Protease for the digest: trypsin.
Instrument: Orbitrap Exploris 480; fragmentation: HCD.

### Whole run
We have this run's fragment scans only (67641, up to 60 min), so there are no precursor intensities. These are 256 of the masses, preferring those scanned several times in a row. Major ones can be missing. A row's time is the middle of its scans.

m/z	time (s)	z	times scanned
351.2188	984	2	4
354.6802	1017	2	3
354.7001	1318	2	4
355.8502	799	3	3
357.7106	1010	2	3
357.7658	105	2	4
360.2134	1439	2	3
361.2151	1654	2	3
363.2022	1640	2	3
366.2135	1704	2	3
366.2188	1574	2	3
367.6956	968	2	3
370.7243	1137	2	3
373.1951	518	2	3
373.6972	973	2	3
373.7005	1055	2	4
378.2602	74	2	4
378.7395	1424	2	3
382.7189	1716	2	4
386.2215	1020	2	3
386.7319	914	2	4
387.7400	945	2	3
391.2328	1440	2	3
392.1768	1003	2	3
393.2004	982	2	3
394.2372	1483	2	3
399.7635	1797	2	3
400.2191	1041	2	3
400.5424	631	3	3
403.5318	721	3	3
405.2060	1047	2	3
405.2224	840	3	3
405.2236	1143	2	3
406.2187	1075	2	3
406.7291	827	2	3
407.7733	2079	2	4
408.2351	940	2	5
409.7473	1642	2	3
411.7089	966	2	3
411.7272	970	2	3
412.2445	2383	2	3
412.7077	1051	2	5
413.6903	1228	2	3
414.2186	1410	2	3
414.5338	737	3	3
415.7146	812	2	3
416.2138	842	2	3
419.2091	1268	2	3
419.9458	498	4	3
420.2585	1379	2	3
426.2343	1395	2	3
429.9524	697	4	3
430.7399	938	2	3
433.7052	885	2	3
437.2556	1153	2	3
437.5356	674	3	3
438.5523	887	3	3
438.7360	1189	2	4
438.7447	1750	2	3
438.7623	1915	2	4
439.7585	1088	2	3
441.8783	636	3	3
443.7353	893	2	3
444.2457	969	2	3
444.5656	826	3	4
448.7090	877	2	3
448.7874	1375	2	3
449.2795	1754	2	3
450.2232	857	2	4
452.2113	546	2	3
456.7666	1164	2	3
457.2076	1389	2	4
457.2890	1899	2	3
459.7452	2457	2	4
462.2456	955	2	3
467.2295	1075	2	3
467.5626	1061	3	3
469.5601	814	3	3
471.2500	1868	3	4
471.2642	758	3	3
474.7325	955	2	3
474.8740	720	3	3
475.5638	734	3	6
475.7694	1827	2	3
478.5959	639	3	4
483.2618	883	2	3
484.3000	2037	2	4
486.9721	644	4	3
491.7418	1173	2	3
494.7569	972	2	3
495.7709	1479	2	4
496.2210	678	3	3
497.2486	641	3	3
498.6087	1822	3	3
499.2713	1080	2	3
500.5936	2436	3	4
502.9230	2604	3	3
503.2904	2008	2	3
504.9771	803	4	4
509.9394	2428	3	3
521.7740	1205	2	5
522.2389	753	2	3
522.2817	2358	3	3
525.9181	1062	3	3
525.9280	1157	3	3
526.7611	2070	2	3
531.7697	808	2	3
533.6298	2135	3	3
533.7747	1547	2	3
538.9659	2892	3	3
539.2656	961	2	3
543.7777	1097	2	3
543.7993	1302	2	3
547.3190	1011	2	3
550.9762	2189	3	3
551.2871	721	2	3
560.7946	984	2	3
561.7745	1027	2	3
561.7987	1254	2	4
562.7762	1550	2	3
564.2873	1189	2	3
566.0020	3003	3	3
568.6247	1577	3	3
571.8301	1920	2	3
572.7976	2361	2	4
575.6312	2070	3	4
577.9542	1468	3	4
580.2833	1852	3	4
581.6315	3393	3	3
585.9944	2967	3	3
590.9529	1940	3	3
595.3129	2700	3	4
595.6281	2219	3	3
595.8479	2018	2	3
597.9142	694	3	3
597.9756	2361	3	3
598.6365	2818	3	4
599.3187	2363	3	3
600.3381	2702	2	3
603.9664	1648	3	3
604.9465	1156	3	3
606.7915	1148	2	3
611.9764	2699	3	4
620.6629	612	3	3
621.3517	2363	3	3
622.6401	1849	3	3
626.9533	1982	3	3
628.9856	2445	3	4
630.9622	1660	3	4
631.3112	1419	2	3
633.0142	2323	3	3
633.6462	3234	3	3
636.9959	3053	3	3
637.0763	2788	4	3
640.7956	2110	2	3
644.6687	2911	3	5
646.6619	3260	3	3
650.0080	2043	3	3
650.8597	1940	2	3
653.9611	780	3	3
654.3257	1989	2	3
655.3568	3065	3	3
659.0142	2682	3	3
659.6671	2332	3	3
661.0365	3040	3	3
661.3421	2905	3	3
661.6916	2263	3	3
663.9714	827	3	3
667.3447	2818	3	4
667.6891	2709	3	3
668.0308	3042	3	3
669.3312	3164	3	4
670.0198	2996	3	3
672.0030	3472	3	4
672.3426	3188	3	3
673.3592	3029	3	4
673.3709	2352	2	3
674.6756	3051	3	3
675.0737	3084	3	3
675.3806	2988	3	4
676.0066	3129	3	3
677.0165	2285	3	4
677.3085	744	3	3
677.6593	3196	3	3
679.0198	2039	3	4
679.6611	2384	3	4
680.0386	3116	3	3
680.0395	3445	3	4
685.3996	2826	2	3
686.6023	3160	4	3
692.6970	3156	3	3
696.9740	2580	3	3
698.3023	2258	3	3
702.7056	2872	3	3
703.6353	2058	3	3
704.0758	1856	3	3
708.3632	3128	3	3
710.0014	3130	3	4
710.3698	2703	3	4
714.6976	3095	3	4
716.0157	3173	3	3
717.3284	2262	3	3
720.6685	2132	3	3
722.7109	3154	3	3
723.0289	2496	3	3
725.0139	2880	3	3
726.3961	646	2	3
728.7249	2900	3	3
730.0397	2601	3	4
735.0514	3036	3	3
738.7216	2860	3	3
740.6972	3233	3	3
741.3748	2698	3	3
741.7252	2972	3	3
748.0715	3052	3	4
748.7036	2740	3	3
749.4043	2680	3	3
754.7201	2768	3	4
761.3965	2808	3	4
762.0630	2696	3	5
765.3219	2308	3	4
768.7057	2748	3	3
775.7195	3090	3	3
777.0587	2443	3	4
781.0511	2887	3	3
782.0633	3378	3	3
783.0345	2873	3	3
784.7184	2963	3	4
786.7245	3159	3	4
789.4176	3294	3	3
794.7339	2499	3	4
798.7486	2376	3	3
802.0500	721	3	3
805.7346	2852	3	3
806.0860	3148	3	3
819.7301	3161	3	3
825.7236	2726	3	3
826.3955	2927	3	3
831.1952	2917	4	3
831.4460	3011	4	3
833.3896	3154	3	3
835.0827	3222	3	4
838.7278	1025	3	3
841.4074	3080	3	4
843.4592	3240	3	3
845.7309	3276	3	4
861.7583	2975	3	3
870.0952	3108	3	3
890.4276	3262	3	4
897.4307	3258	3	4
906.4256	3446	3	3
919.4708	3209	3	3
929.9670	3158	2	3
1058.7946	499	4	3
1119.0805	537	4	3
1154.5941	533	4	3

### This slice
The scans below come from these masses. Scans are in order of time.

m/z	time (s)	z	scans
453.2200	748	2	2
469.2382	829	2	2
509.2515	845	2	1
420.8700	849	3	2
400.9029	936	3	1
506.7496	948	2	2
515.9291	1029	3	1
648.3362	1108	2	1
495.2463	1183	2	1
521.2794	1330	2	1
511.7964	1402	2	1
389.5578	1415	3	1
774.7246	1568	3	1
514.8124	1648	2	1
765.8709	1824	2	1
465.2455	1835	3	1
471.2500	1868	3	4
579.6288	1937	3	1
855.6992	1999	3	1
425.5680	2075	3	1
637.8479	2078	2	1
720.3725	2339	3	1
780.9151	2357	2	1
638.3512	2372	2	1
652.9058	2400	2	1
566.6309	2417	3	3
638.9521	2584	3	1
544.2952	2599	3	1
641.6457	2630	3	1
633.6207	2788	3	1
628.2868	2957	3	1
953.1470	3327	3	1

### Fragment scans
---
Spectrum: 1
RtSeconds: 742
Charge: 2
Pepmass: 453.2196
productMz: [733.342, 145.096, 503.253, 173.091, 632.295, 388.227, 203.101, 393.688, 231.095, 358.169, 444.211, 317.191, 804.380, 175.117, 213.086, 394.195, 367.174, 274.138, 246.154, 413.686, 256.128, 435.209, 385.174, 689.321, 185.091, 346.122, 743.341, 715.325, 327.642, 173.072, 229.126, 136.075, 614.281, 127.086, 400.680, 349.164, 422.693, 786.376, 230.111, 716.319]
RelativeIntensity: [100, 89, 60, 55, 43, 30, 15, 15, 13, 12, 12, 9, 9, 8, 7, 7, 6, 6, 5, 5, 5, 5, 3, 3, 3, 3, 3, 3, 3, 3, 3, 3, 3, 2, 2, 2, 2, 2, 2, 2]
Peptide candidates:
1) TATEDAAAR - confident, 99%
Peak assignments: 145.096 [a2], 173.091 [b2], 175.117 [y1], 203.101 [TE-CO internal], 213.086 [TE-H2O internal], 229.126 [y2-NH3], 231.095 [TE internal], 246.154 [y2], 256.128 [b3-H2O], 274.138 [b3], 317.191 [y3], 346.122 [TED internal], 358.169 [y7-H2O++], 367.174 [y7++], 388.227 [y4], 393.688 [y8-H2O++], 444.211 [prec-H2O++], 503.253 [y5], 614.281 [y6-H2O], 632.295 [y6], 715.325 [y7-H2O], 716.319 [y7-NH3], 733.342 [y7], 804.380 [y8]

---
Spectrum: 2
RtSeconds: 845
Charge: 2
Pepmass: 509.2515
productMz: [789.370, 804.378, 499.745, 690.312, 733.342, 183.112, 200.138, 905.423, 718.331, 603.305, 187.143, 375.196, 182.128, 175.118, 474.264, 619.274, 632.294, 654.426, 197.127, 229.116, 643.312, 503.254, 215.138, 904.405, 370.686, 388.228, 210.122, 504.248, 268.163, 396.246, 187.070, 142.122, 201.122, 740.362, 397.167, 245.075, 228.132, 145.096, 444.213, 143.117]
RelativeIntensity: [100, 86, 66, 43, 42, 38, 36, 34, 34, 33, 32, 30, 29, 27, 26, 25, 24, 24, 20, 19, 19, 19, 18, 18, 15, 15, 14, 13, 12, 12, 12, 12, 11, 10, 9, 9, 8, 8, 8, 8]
Peptide candidates:
1) LDVADNSGAR - confident, 99%
Peak assignments: 175.118 [y1], 201.122 [a2], 229.116 [b2], 504.248 [y5], 619.274 [y6], 690.312 [y7], 789.370 [y8], 904.405 [y9]

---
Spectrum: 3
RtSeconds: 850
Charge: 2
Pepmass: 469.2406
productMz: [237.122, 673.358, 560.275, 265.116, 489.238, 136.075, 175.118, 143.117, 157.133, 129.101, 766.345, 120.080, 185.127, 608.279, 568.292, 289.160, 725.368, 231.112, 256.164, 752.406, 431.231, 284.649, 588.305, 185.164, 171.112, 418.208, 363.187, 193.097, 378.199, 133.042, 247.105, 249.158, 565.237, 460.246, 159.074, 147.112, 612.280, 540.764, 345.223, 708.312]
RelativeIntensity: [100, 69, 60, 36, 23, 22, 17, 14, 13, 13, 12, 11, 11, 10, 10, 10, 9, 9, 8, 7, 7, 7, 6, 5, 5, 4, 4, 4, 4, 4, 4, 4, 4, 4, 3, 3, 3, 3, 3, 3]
Peptide candidates:
1) TYIAAENR - confident, 99%
Peak assignments: 136.075 [imm. Y], 157.133 [IA-CO internal], 175.118 [y1], 185.127 [IA internal], 237.122 [a2], 247.105 [b2-H2O], 256.164 [IAA internal], 265.116 [b2], 289.160 [y2], 378.199 [b3], 431.231 [b4-H2O], 489.238 [y4], 560.275 [y5], 673.358 [y6]

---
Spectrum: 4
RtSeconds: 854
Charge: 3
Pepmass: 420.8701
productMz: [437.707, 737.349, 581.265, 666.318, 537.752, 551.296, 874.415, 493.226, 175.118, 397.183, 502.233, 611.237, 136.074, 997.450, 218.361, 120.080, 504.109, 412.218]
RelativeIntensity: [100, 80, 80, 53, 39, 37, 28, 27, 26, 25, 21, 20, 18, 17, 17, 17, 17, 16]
Peptide candidates:
1) VSAEHADTFQR - confident, 99%
Peak assignments: 120.080 [imm. F], 175.118 [y1], 397.183 [b8-H2O++], 437.707 [y7++], 493.226 [y8-H2O++], 502.233 [y8++], 537.752 [y9++], 551.296 [y4], 581.265 [y10++], 666.318 [y5], 737.349 [y6], 874.415 [y7]

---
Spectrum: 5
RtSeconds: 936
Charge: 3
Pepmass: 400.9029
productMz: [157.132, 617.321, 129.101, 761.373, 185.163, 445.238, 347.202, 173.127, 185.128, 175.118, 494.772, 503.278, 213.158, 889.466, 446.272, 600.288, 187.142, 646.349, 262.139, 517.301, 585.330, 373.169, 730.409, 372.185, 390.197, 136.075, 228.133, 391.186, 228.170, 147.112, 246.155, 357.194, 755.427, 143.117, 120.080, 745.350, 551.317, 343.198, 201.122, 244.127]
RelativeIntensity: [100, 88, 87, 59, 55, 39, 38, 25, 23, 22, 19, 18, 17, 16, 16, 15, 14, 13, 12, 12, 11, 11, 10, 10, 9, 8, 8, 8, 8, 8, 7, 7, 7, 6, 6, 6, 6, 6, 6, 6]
Peptide candidates:
1) VIVKDEAVTAR - confident, 99%
Peak assignments: 175.118 [y1], 185.163 [a2], 213.158 [b2], 246.155 [y2], 343.198 [VKD internal], 347.202 [y3], 372.185 [y7-H2O++], 373.169 [KDE internal], 445.238 [y8++], 446.272 [y4], 494.772 [y9++], 517.301 [y5], 551.317 [y10++], 646.349 [y6], 755.427 [b7], 761.373 [y7], 889.466 [y8]

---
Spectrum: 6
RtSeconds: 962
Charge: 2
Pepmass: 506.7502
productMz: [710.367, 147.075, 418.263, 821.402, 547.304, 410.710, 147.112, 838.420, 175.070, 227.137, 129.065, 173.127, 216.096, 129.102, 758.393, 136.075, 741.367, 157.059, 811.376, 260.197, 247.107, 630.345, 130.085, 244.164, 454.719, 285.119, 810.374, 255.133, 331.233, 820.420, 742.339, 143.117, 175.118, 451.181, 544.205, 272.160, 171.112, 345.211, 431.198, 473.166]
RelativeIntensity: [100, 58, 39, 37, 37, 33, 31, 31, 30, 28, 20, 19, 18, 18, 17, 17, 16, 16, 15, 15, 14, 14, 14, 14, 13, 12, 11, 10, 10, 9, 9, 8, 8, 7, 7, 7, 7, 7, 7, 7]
Peptide candidates:
1) SSQYESALK - confident, 99%
Peak assignments: 129.102 [y1-H2O], 130.085 [y1-NH3], 136.075 [imm. Y], 147.075 [a2], 147.112 [y1], 157.059 [b2-H2O], 175.070 [b2], 216.096 [SQ internal], 260.197 [y2], 272.160 [SAL internal], 285.119 [b3-H2O], 331.233 [y3], 410.710 [y7-H2O++], 418.263 [y4], 451.181 [YESA internal], 454.719 [y8-NH3++], 547.304 [y5], 710.367 [y6], 820.420 [y7-H2O], 821.402 [y7-NH3], 838.420 [y7]

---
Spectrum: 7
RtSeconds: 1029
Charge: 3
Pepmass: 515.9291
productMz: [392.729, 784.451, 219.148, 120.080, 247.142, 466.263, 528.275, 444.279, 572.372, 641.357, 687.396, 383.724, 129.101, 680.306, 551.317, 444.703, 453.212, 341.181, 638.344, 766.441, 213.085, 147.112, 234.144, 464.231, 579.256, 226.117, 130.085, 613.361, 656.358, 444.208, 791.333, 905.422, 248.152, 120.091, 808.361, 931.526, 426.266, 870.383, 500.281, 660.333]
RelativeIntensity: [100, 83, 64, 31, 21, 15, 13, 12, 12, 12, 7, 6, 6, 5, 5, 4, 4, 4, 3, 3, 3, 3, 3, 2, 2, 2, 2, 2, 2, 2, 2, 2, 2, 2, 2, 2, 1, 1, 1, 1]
Peptide candidates:
1) LREEIPQTN(deam)SETK - probable, 90%
Peak assignments: 129.101 [y1-H2O], 130.085 [y1-NH3], 147.112 [y1], 444.208 [y8-H2O++], 444.703 [y8-NH3++], 453.212 [y8++], 464.231 [y4], 500.281 [a4], 528.275 [b4], 579.256 [y5], 613.361 [a5], 641.357 [b5], 680.306 [y6], 791.333 [y7-NH3], 808.361 [y7], 905.422 [y8]

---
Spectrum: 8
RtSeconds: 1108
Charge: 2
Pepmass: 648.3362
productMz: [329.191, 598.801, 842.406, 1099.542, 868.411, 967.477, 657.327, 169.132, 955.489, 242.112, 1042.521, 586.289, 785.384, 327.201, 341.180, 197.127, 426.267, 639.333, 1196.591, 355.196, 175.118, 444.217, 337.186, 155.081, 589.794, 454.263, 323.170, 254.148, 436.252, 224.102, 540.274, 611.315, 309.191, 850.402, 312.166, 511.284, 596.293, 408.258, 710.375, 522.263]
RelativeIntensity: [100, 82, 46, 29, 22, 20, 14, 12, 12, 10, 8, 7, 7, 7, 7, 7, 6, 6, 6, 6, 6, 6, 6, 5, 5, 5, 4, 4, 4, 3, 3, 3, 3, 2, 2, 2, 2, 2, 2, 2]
Peptide candidates: not identified

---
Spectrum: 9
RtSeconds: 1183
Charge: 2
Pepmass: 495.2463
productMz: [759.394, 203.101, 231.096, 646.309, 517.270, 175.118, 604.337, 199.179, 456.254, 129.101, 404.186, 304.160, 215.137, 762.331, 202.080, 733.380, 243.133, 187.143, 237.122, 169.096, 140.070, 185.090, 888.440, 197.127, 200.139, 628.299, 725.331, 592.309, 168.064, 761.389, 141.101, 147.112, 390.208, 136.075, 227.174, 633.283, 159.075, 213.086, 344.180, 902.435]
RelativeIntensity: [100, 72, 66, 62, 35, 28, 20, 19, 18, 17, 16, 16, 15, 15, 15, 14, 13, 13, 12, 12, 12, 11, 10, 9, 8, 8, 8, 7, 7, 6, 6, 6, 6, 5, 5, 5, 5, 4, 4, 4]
Peptide candidates:
1) TEIELNDR - probable, 95%
Peak assignments: 175.118 [y1], 203.101 [a2], 213.086 [b2-H2O], 215.137 [EI-CO internal], 231.096 [b2], 243.133 [EI internal], 344.180 [b3], 404.186 [y3], 517.270 [y4], 628.299 [y5-H2O], 646.309 [y5], 759.394 [y6], 888.440 [y7]

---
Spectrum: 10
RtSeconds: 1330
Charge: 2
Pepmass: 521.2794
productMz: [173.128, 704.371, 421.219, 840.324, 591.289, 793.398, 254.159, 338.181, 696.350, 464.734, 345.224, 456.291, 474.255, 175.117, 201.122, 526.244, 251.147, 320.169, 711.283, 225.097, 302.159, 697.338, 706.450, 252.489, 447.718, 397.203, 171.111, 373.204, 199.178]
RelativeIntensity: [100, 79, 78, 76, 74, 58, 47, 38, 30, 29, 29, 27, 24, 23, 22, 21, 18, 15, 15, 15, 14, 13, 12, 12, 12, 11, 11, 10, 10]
Peptide candidates:
1) LSHLMDVAR - confident, 99%
Peak assignments: 171.111 [VA internal], 173.128 [a2], 175.117 [y1], 201.122 [b2], 225.097 [SH internal], 251.147 [HL internal], 320.169 [b3-H2O], 338.181 [b3], 345.224 [y3], 421.219 [y7++], 464.734 [y8++], 591.289 [y5], 704.371 [y6]

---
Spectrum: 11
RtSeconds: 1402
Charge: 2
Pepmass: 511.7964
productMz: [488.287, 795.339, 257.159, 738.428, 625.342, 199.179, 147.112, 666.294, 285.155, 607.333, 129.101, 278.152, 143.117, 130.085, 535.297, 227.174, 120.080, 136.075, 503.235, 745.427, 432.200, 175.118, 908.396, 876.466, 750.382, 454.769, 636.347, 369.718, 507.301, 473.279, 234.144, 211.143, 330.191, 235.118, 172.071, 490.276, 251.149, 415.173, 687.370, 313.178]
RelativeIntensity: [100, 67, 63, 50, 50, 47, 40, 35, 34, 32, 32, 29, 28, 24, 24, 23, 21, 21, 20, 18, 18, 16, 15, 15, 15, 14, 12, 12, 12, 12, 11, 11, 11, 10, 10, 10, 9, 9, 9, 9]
Peptide candidates:
1) GGGIIHPIMK - confident, 99%
Peak assignments: 129.101 [y1-H2O], 130.085 [y1-NH3], 147.112 [y1], 172.071 [b3], 199.179 [II-CO internal], 211.143 [PI internal], 227.174 [II internal], 235.118 [HP internal], 251.149 [IH internal], 257.159 [a4], 278.152 [y2], 285.155 [b4], 313.178 [y5++], 369.718 [y6++], 454.769 [y8++], 488.287 [y4], 507.301 [a6], 535.297 [b6], 625.342 [y5], 738.428 [y6], 745.427 [b8], 876.466 [b9]

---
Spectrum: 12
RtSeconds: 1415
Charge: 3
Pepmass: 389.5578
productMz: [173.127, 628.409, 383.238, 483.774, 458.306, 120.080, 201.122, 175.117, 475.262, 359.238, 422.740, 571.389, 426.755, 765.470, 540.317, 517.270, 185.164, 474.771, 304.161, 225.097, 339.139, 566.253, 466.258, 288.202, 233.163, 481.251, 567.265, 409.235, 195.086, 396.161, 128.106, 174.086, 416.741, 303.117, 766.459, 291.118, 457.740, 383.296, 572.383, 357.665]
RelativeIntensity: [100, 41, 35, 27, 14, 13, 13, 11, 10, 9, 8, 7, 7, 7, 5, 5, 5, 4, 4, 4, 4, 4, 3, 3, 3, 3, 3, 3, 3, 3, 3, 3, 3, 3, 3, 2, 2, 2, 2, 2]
Peptide candidates:
1) SLNSHGIVAIR - confident, 99%
Peak assignments: 173.127 [a2], 175.117 [y1], 195.086 [HG internal], 201.122 [b2], 225.097 [SH internal], 288.202 [y2], 339.139 [NSH internal], 359.238 [y3], 383.238 [y7++], 396.161 [NSHG internal], 426.755 [y8++], 458.306 [y4], 474.771 [y9-H2O++], 475.262 [y9-NH3++], 483.774 [y9++], 540.317 [y10++], 571.389 [y5], 628.409 [y6], 765.470 [y7]

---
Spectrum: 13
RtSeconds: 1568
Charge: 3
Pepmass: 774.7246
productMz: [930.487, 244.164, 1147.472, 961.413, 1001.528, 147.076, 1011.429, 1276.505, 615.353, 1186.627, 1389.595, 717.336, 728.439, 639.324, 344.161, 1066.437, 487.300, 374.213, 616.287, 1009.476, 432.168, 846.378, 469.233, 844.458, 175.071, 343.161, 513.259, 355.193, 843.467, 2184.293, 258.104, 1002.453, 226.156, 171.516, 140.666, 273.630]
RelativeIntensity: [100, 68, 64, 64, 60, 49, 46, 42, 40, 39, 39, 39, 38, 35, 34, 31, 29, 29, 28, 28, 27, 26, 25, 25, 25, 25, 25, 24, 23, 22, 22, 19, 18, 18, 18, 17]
Peptide candidates:
1) IM(ox)IHQPSGGAQGQASDIQIQAR - probable, 90%
Peak assignments: 374.213 [b3], 469.233 [b9++], 487.300 [y4], 615.353 [y5], 639.324 [b5], 728.439 [y6], 843.467 [y7], 930.487 [y8], 1001.528 [y9], 1186.627 [y11]

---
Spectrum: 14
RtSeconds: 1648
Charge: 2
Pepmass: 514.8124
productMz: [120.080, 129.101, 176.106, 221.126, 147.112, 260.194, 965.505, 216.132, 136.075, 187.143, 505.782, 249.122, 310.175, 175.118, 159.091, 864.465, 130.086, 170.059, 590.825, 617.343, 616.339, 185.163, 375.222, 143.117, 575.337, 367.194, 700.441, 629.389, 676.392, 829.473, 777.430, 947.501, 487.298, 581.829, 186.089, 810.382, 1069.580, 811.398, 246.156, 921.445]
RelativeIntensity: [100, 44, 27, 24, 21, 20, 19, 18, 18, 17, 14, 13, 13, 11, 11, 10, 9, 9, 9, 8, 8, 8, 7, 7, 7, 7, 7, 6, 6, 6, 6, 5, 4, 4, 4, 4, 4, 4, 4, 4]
Peptide candidates: unidentified

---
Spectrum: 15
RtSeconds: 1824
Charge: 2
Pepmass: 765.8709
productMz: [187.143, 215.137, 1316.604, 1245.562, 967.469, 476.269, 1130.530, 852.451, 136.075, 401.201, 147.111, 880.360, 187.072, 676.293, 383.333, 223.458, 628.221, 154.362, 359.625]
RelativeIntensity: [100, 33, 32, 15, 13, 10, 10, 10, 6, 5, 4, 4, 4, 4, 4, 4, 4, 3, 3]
Peptide candidates: no reliable match

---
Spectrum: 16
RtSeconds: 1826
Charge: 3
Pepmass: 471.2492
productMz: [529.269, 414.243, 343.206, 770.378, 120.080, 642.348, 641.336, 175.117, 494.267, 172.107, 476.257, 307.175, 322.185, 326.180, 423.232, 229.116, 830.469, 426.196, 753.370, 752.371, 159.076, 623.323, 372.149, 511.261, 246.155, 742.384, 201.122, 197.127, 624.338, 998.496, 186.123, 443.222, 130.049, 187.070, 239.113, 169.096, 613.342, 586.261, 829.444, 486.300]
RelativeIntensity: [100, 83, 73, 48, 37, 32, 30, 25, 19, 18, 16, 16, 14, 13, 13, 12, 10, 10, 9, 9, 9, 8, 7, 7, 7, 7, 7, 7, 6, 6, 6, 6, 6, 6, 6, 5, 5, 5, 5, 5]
Peptide candidates:
1) ALHTAFELDAPAR - confident, 99%
Peak assignments: 120.080 [imm. F], 159.076 [DA-CO internal], 169.096 [AP internal], 172.107 [y3++], 175.117 [y1], 187.070 [DA internal], 201.122 [LD-CO internal], 229.116 [LD internal], 239.113 [HT internal], 246.155 [y2], 322.185 [b3], 326.180 [y3-NH3], 343.206 [y3], 414.243 [y4], 423.232 [b4], 476.257 [b5-H2O], 494.267 [b5], 511.261 [y5-H2O], 529.269 [y5], 613.342 [a6], 623.323 [b6-H2O], 624.338 [y6-H2O], 641.336 [b6], 642.348 [y6], 742.384 [a7], 752.371 [b7-H2O], 770.378 [b7], 998.496 [b9]

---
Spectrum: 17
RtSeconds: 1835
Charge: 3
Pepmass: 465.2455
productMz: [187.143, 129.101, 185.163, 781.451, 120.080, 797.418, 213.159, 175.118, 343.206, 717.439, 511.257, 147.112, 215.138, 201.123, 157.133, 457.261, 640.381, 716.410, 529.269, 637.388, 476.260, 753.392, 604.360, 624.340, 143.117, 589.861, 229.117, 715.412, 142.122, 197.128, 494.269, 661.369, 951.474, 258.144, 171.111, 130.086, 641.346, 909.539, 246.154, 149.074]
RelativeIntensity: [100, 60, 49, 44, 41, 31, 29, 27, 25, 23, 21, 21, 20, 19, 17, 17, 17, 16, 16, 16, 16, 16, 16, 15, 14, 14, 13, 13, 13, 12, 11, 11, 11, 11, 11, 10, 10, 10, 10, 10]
Relative to scan 16, this peptide measures about 18.01 Da lighter. Shared peaks include scan 16's b5, b6, y1, y2 and y3. Shifted by that mass: that scan's y5 to 511.257, y6 to 624.340.
Peptide candidates:
1) ALHTAFELD(-h2o)APAR - likely, 80%
2) ALHTAFE(-h2o)LDAPAR - unlikely, 5%
Peak assignments (best match): 120.080 [imm. F], 157.133 [a2], 175.118 [y1], 246.154 [y2], 343.206 [y3], 476.260 [b5-H2O], 494.269 [b5], 511.257 [y5], 624.340 [y6], 641.346 [b6], 753.392 [y7]

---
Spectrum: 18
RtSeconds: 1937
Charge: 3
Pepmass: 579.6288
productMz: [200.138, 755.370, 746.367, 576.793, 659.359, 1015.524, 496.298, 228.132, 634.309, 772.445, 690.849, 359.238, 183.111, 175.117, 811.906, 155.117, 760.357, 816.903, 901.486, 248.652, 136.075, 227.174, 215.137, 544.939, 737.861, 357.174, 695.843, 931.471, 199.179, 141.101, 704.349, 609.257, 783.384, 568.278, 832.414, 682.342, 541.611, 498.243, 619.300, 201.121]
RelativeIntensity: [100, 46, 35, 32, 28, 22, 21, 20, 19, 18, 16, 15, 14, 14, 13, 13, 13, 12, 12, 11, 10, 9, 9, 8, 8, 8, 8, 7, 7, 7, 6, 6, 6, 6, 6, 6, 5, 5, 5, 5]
Peptide candidates:
1) NIELDHNEIYHALR - confident, 99%
Peak assignments: 136.075 [imm. Y], 175.117 [y1], 200.138 [a2], 228.132 [b2], 248.652 [y4++], 357.174 [b3], 359.238 [y3], 496.298 [y4], 541.611 [y13+++], 568.278 [y9-NH3++], 576.793 [y9++], 634.309 [y10++], 659.359 [y5], 682.342 [y11-NH3++], 690.849 [y11++], 746.367 [y12-H2O++], 755.370 [y12++], 772.445 [y6], 811.906 [y13++], 901.486 [y7], 1015.524 [y8]

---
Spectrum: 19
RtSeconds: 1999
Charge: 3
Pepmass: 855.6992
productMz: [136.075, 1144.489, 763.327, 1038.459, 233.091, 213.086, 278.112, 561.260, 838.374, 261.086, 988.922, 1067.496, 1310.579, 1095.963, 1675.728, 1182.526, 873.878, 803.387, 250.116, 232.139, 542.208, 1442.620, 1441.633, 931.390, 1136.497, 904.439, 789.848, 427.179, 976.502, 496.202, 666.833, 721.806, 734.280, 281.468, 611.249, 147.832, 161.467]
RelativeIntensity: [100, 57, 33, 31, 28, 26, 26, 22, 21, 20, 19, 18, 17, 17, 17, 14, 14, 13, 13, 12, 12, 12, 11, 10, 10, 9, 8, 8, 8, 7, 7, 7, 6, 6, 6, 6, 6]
Peptide candidates:
1) YNPDVDDAPHMQDYSLE(me)AEEGR - possible, 50%
Peak assignments: 136.075 [imm. Y], 213.086 [PD internal], 232.139 [y2], 250.116 [a2], 261.086 [b2-NH3], 278.112 [b2], 427.179 [PDVD internal], 542.208 [PDVDD internal], 561.260 [y5], 763.327 [y20+++], 789.848 [y13++], 838.374 [y14++], 873.878 [y15++], 904.439 [y8], 931.390 [b16++], 988.922 [y17++], 1038.459 [y18++], 1067.496 [y9], 1095.963 [y19++], 1144.489 [y20++], 1182.526 [y10], 1310.579 [y11], 1441.633 [y12], 1675.728 [y14]

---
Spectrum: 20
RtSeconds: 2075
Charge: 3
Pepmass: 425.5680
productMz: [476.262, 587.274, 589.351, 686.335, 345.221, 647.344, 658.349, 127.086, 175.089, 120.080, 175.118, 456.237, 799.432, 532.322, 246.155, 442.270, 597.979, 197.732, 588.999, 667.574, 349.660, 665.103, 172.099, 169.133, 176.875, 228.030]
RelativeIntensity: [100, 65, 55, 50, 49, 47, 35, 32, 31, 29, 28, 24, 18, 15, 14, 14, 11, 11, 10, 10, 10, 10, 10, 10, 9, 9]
Peptide candidates:
1) MRPAMVLMVAR - confident, 99%
Peak assignments: 175.118 [y1], 246.155 [y2], 345.221 [y3], 456.237 [b4], 476.262 [y4], 587.274 [b5], 589.351 [y5], 658.349 [a6], 686.335 [b6], 799.432 [b7]

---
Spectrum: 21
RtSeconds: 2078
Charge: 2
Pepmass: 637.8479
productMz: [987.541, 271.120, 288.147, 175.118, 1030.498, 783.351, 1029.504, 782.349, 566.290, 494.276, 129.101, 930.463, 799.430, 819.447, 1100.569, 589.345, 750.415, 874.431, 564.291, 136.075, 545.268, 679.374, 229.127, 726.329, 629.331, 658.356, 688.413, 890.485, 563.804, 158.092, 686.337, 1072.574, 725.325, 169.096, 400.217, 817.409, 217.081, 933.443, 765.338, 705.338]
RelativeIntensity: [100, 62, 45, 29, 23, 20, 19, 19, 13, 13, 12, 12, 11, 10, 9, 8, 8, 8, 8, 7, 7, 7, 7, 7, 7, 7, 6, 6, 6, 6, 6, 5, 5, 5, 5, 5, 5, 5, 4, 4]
The same neutral mass as scan 20, at another charge and at about the same time. Recurring here: that scan's b6, b7, y1 and y5.
Peptide candidates:
1) MRPAMVLMVAR - confident, 99%
Peak assignments: 158.092 [y1-NH3], 169.096 [PA internal], 175.118 [y1], 229.127 [y2-NH3], 271.120 [b2-NH3], 288.147 [b2], 400.217 [b7++], 494.276 [y9++], 563.804 [y10-NH3++], 589.345 [y5], 629.331 [prec-NH3++], 686.337 [b6], 688.413 [y6], 799.430 [b7], 819.447 [y7], 890.485 [y8], 930.463 [b8], 987.541 [y9], 1072.574 [a10], 1100.569 [b10]

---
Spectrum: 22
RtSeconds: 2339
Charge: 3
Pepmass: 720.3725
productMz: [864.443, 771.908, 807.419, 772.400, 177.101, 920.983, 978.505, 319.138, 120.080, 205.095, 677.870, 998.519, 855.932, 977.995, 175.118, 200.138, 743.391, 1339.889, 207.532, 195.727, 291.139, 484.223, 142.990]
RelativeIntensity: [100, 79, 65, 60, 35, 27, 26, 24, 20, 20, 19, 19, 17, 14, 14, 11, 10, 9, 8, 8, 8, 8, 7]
Peptide candidates:
1) GFNLNAGMSLRPVSAAPSVDR - probable, 90%
Peak assignments: 120.080 [imm. F], 175.118 [y1], 177.101 [a2], 205.095 [b2], 319.138 [b3], 677.870 [y13++], 743.391 [y14++], 771.908 [y15++], 807.419 [y16++], 855.932 [y17-NH3++], 864.443 [y17++], 920.983 [y18++], 977.995 [y19++], 978.505 [y19++ isotope], 998.519 [y10]

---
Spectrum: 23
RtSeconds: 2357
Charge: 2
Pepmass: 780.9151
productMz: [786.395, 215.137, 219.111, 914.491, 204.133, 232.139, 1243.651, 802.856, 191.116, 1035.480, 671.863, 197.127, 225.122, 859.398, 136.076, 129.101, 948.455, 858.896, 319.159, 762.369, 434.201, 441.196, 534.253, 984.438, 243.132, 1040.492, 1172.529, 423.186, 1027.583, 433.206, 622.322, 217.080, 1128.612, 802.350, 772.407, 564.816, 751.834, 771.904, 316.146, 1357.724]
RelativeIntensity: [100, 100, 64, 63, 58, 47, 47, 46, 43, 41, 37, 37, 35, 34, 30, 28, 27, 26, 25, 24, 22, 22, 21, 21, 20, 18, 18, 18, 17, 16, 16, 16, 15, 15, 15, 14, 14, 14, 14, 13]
Peptide candidates:
1) AFVDTIKPEQIDGK - confident, 99%
Peak assignments: 129.101 [y1-H2O], 191.116 [a2], 197.127 [TI-H2O internal], 204.133 [y2], 215.137 [TI internal], 217.080 [DT internal], 219.111 [b2], 316.146 [VDT internal], 319.159 [y3], 433.206 [b4], 534.253 [b5], 564.816 [y10++], 622.322 [y11++], 671.863 [y12++], 771.904 [prec-H2O++], 772.407 [prec-NH3++], 786.395 [y7], 914.491 [y8], 1027.583 [y9], 1128.612 [y10], 1243.651 [y11]

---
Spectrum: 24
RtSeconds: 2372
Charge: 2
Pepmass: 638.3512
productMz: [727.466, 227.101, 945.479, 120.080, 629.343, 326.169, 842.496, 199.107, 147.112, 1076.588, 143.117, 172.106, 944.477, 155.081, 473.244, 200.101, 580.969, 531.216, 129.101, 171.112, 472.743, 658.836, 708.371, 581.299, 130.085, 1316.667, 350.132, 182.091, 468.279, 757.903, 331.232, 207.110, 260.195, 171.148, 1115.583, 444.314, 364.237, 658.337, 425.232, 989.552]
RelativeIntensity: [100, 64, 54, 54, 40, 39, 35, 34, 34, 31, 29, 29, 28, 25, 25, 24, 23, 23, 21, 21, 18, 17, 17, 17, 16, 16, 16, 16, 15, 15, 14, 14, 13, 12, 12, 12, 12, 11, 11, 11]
Peptide candidates:
1) QASFDPSVLAIK - confident, 99%
Peak assignments: 120.080 [imm. F], 129.101 [y1-H2O], 130.085 [y1-NH3], 147.112 [y1], 172.106 [a2], 182.091 [b2-H2O], 200.101 [b2], 260.195 [y2], 331.232 [y3], 350.132 [SFD internal], 364.237 [y7++], 444.314 [y4], 468.279 [PSVLA internal], 531.216 [b5-H2O], 629.343 [prec-H2O++], 727.466 [y7], 842.496 [y8], 989.552 [y9], 1076.588 [y10]

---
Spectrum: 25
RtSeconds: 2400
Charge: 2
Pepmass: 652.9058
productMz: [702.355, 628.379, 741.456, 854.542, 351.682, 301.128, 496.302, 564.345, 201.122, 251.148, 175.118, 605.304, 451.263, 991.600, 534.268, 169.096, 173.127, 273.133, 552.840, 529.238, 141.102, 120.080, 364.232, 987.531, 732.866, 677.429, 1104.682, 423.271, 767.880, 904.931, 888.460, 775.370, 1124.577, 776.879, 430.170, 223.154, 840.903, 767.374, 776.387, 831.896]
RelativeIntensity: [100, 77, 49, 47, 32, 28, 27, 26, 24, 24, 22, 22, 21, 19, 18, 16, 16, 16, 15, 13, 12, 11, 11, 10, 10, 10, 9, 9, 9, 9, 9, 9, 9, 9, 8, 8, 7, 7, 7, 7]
Peptide candidates:
1) TVLHLIPSGVLR - confident, 99%
Peak assignments: 173.127 [a2], 175.118 [y1], 201.122 [b2], 223.154 [LH-CO internal], 251.148 [LH internal], 364.232 [LHL internal], 423.271 [a4], 451.263 [b4], 496.302 [y9++], 552.840 [y10++], 564.345 [b5], 628.379 [y6], 677.429 [b6], 741.456 [y7], 854.542 [y8], 991.600 [y9], 1104.682 [y10]

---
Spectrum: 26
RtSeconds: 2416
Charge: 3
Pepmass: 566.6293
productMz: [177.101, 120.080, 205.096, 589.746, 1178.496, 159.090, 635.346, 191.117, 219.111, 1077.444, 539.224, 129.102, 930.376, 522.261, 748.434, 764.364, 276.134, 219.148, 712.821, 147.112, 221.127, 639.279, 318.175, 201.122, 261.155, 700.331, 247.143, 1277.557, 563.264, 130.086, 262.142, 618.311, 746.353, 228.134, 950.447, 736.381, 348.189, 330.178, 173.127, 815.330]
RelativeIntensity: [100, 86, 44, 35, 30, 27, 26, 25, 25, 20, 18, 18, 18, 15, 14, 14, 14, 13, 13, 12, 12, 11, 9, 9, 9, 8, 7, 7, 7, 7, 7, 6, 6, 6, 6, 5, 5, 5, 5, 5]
Peptide candidates:
1) EVAHQAGAWLINFNK - confident, 99%
Peak assignments: 120.080 [imm. F], 129.102 [y1-H2O], 130.086 [y1-NH3], 147.112 [y1], 159.090 [imm. W], 201.122 [a2], 219.111 [b4++], 261.155 [y2], 318.175 [y5++], 522.261 [y4], 618.311 [b6-H2O], 635.346 [y5], 746.353 [b8-H2O], 748.434 [y6], 764.364 [b8], 950.447 [b9]

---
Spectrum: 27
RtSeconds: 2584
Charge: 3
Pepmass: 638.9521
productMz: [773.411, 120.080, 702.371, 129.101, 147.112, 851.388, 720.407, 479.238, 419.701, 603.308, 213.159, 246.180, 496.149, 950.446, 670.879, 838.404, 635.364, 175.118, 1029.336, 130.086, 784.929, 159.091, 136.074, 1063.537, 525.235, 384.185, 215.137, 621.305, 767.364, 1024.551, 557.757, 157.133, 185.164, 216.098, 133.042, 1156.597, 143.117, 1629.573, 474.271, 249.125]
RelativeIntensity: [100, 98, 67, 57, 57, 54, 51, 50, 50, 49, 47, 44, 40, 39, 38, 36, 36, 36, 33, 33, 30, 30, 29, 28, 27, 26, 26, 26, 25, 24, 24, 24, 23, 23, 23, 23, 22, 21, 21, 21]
Peptide candidates:
1) M(ox)SM(ox)NPFC(cam)EIAVEEAVR - confident, 99%
Peak assignments: 120.080 [imm. F], 133.042 [imm. C(cam)], 175.118 [y1], 474.271 [y4], 496.149 [b4], 603.308 [y5], 702.371 [y6], 767.364 [y13++], 773.411 [y7], 1029.336 [b8]

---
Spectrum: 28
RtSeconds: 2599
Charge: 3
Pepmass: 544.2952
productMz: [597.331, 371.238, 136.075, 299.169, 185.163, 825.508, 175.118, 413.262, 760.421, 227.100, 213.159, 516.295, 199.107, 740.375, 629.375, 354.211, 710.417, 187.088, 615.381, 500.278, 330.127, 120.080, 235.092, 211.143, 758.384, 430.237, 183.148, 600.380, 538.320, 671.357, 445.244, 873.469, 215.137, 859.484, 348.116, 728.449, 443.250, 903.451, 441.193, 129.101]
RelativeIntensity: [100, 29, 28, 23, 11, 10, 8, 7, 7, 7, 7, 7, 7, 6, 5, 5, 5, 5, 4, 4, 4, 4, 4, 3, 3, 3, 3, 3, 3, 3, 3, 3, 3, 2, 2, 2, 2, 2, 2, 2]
Peptide candidates: none found

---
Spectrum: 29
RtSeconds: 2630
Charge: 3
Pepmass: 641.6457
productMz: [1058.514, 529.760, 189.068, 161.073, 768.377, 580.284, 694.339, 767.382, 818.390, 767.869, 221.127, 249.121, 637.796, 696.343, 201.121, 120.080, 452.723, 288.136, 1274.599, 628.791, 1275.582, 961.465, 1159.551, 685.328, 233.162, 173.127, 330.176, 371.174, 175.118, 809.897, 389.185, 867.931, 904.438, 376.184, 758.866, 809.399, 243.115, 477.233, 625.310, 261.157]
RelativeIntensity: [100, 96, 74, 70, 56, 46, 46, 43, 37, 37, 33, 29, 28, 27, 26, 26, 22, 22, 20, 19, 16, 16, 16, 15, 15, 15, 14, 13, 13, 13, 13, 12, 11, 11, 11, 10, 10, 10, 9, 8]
Peptide candidates:
1) GMVTFLDTPGHAAFTAMR - confident, 99%
Peak assignments: 120.080 [imm. F], 161.073 [a2], 173.127 [VT-CO internal], 175.118 [y1], 189.068 [b2], 201.121 [VT internal], 221.127 [TF-CO internal], 233.162 [FL-CO internal], 249.121 [TF internal], 261.157 [FL internal], 288.136 [b3], 371.174 [b4-H2O], 376.184 [FLD internal], 389.185 [b4], 452.723 [y8++], 477.233 [TFLD internal], 529.760 [y10++], 580.284 [y11++], 625.310 [y5], 628.791 [y12-H2O++], 637.796 [y12++], 685.328 [y13-H2O++], 694.339 [y13++], 696.343 [y6], 758.866 [y14-H2O++], 767.382 [y7], 767.869 [y14++], 768.377 [y14++ isotope], 818.390 [y15++], 867.931 [y16++], 904.438 [y8], 961.465 [y9], 1058.514 [y10], 1159.551 [y11], 1274.599 [y12]

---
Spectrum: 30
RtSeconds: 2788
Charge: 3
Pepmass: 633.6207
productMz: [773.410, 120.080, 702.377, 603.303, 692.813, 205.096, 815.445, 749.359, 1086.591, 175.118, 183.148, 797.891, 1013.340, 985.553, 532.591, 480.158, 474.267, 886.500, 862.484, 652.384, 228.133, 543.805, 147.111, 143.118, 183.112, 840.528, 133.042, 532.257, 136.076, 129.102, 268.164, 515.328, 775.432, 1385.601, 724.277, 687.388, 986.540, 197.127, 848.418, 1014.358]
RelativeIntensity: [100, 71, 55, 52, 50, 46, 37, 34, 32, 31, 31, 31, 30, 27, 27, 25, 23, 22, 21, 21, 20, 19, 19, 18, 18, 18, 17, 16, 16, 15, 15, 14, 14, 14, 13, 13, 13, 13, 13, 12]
Compared with scan 27, the neutral mass is about 15.99 Da lighter. The peaks in common include that scan's y1, y4, y5, y6 and y7. Shifted by that mass: that scan's b4 to 480.158, b8 to 1013.340.
Peptide candidates:
1) M(ox)SMNPFC(cam)EIAVEEAVR - possible, 50%
2) MSM(ox)NPFC(cam)EIAVEEAVR - possible, 50%
Peak assignments (best match): 120.080 [imm. F], 133.042 [imm. C(cam)], 175.118 [y1], 474.267 [y4], 480.158 [b4], 603.303 [y5], 702.377 [y6], 724.277 [b6], 773.410 [y7], 886.500 [y8], 1013.340 [b8]

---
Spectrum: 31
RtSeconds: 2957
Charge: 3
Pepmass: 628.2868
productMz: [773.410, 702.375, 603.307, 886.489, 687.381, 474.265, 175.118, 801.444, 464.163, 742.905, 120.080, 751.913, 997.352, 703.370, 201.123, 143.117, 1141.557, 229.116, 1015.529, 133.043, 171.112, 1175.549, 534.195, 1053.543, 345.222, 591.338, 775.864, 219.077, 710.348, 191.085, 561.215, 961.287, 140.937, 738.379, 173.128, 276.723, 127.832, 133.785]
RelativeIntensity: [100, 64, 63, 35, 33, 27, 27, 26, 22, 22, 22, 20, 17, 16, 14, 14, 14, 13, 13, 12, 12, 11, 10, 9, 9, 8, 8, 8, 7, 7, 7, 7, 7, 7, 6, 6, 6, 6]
Against scan 27, the neutral mass is about 32.00 Da lighter. Recurring here: that scan's y1, y4, y5, y6 and y7. Shifted by that mass: scan 27's b4 to 464.163, b8 to 997.352.
Peptide candidates:
1) MSMNPFC(cam)EIAVEEAVR - confident, 99%
Peak assignments: 120.080 [imm. F], 133.043 [imm. C(cam)], 143.117 [AV-CO internal], 171.112 [AV internal], 175.118 [y1], 191.085 [a2], 201.123 [VE-CO internal], 219.077 [b2], 229.116 [VE internal], 345.222 [y3], 464.163 [b4], 474.265 [y4], 534.195 [PFC(cam)E internal], 561.215 [b5], 603.307 [y5], 702.375 [y6], 710.348 [y12++], 773.410 [y7], 886.489 [y8], 997.352 [b8], 1015.529 [y9]

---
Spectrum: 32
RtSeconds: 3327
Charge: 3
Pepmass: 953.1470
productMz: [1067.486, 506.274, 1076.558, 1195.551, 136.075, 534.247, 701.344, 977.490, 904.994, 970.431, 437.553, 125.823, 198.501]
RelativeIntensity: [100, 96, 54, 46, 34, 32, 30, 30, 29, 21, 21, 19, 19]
Peptide candidates:
1) VKDSN(deam)GVYLVPAFTGLGAPYWDPYAR - likely, 80%
Peak assignments: 136.075 [imm. Y], 506.274 [y4], 534.247 [y8++], 701.344 [b7], 970.431 [y7], 977.490 [b9], 1067.486 [y8], 1076.558 [b10], 1195.551 [y10]

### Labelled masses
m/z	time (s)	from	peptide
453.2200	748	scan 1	TATEDAAAR
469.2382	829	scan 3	TYIAAENR
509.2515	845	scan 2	LDVADNSGAR
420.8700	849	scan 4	VSAEHADTFQR
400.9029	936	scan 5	VIVKDEAVTAR
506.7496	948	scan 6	SSQYESALK
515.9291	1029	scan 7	LREEIPQTN(deam)SETK
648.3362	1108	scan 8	no label
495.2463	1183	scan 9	TEIELNDR
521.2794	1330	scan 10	LSHLMDVAR
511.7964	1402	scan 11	GGGIIHPIMK
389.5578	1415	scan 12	SLNSHGIVAIR
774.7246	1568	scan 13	IM(ox)IHQPSGGAQGQASDIQIQAR
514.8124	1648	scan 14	no label
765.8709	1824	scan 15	no label
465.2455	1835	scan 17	ALHTAFELD(-h2o)APAR (site uncertain)
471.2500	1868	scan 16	ALHTAFELDAPAR
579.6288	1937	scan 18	NIELDHNEIYHALR
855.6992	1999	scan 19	YNPDVDDAPHMQDYSLE(me)AEEGR (uncertain)
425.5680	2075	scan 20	MRPAMVLMVAR
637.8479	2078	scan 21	MRPAMVLMVAR
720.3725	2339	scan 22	GFNLNAGMSLRPVSAAPSVDR
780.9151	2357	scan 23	AFVDTIKPEQIDGK
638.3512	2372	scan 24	QASFDPSVLAIK
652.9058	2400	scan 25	TVLHLIPSGVLR
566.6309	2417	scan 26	EVAHQAGAWLINFNK
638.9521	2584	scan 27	M(ox)SM(ox)NPFC(cam)EIAVEEAVR
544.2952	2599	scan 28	no label
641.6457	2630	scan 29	GMVTFLDTPGHAAFTAMR
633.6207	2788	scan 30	M(ox)SMNPFC(cam)EIAVEEAVR (site uncertain)
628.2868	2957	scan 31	MSMNPFC(cam)EIAVEEAVR
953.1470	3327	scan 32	VKDSN(deam)GVYLVPAFTGLGAPYWDPYAR (uncertain)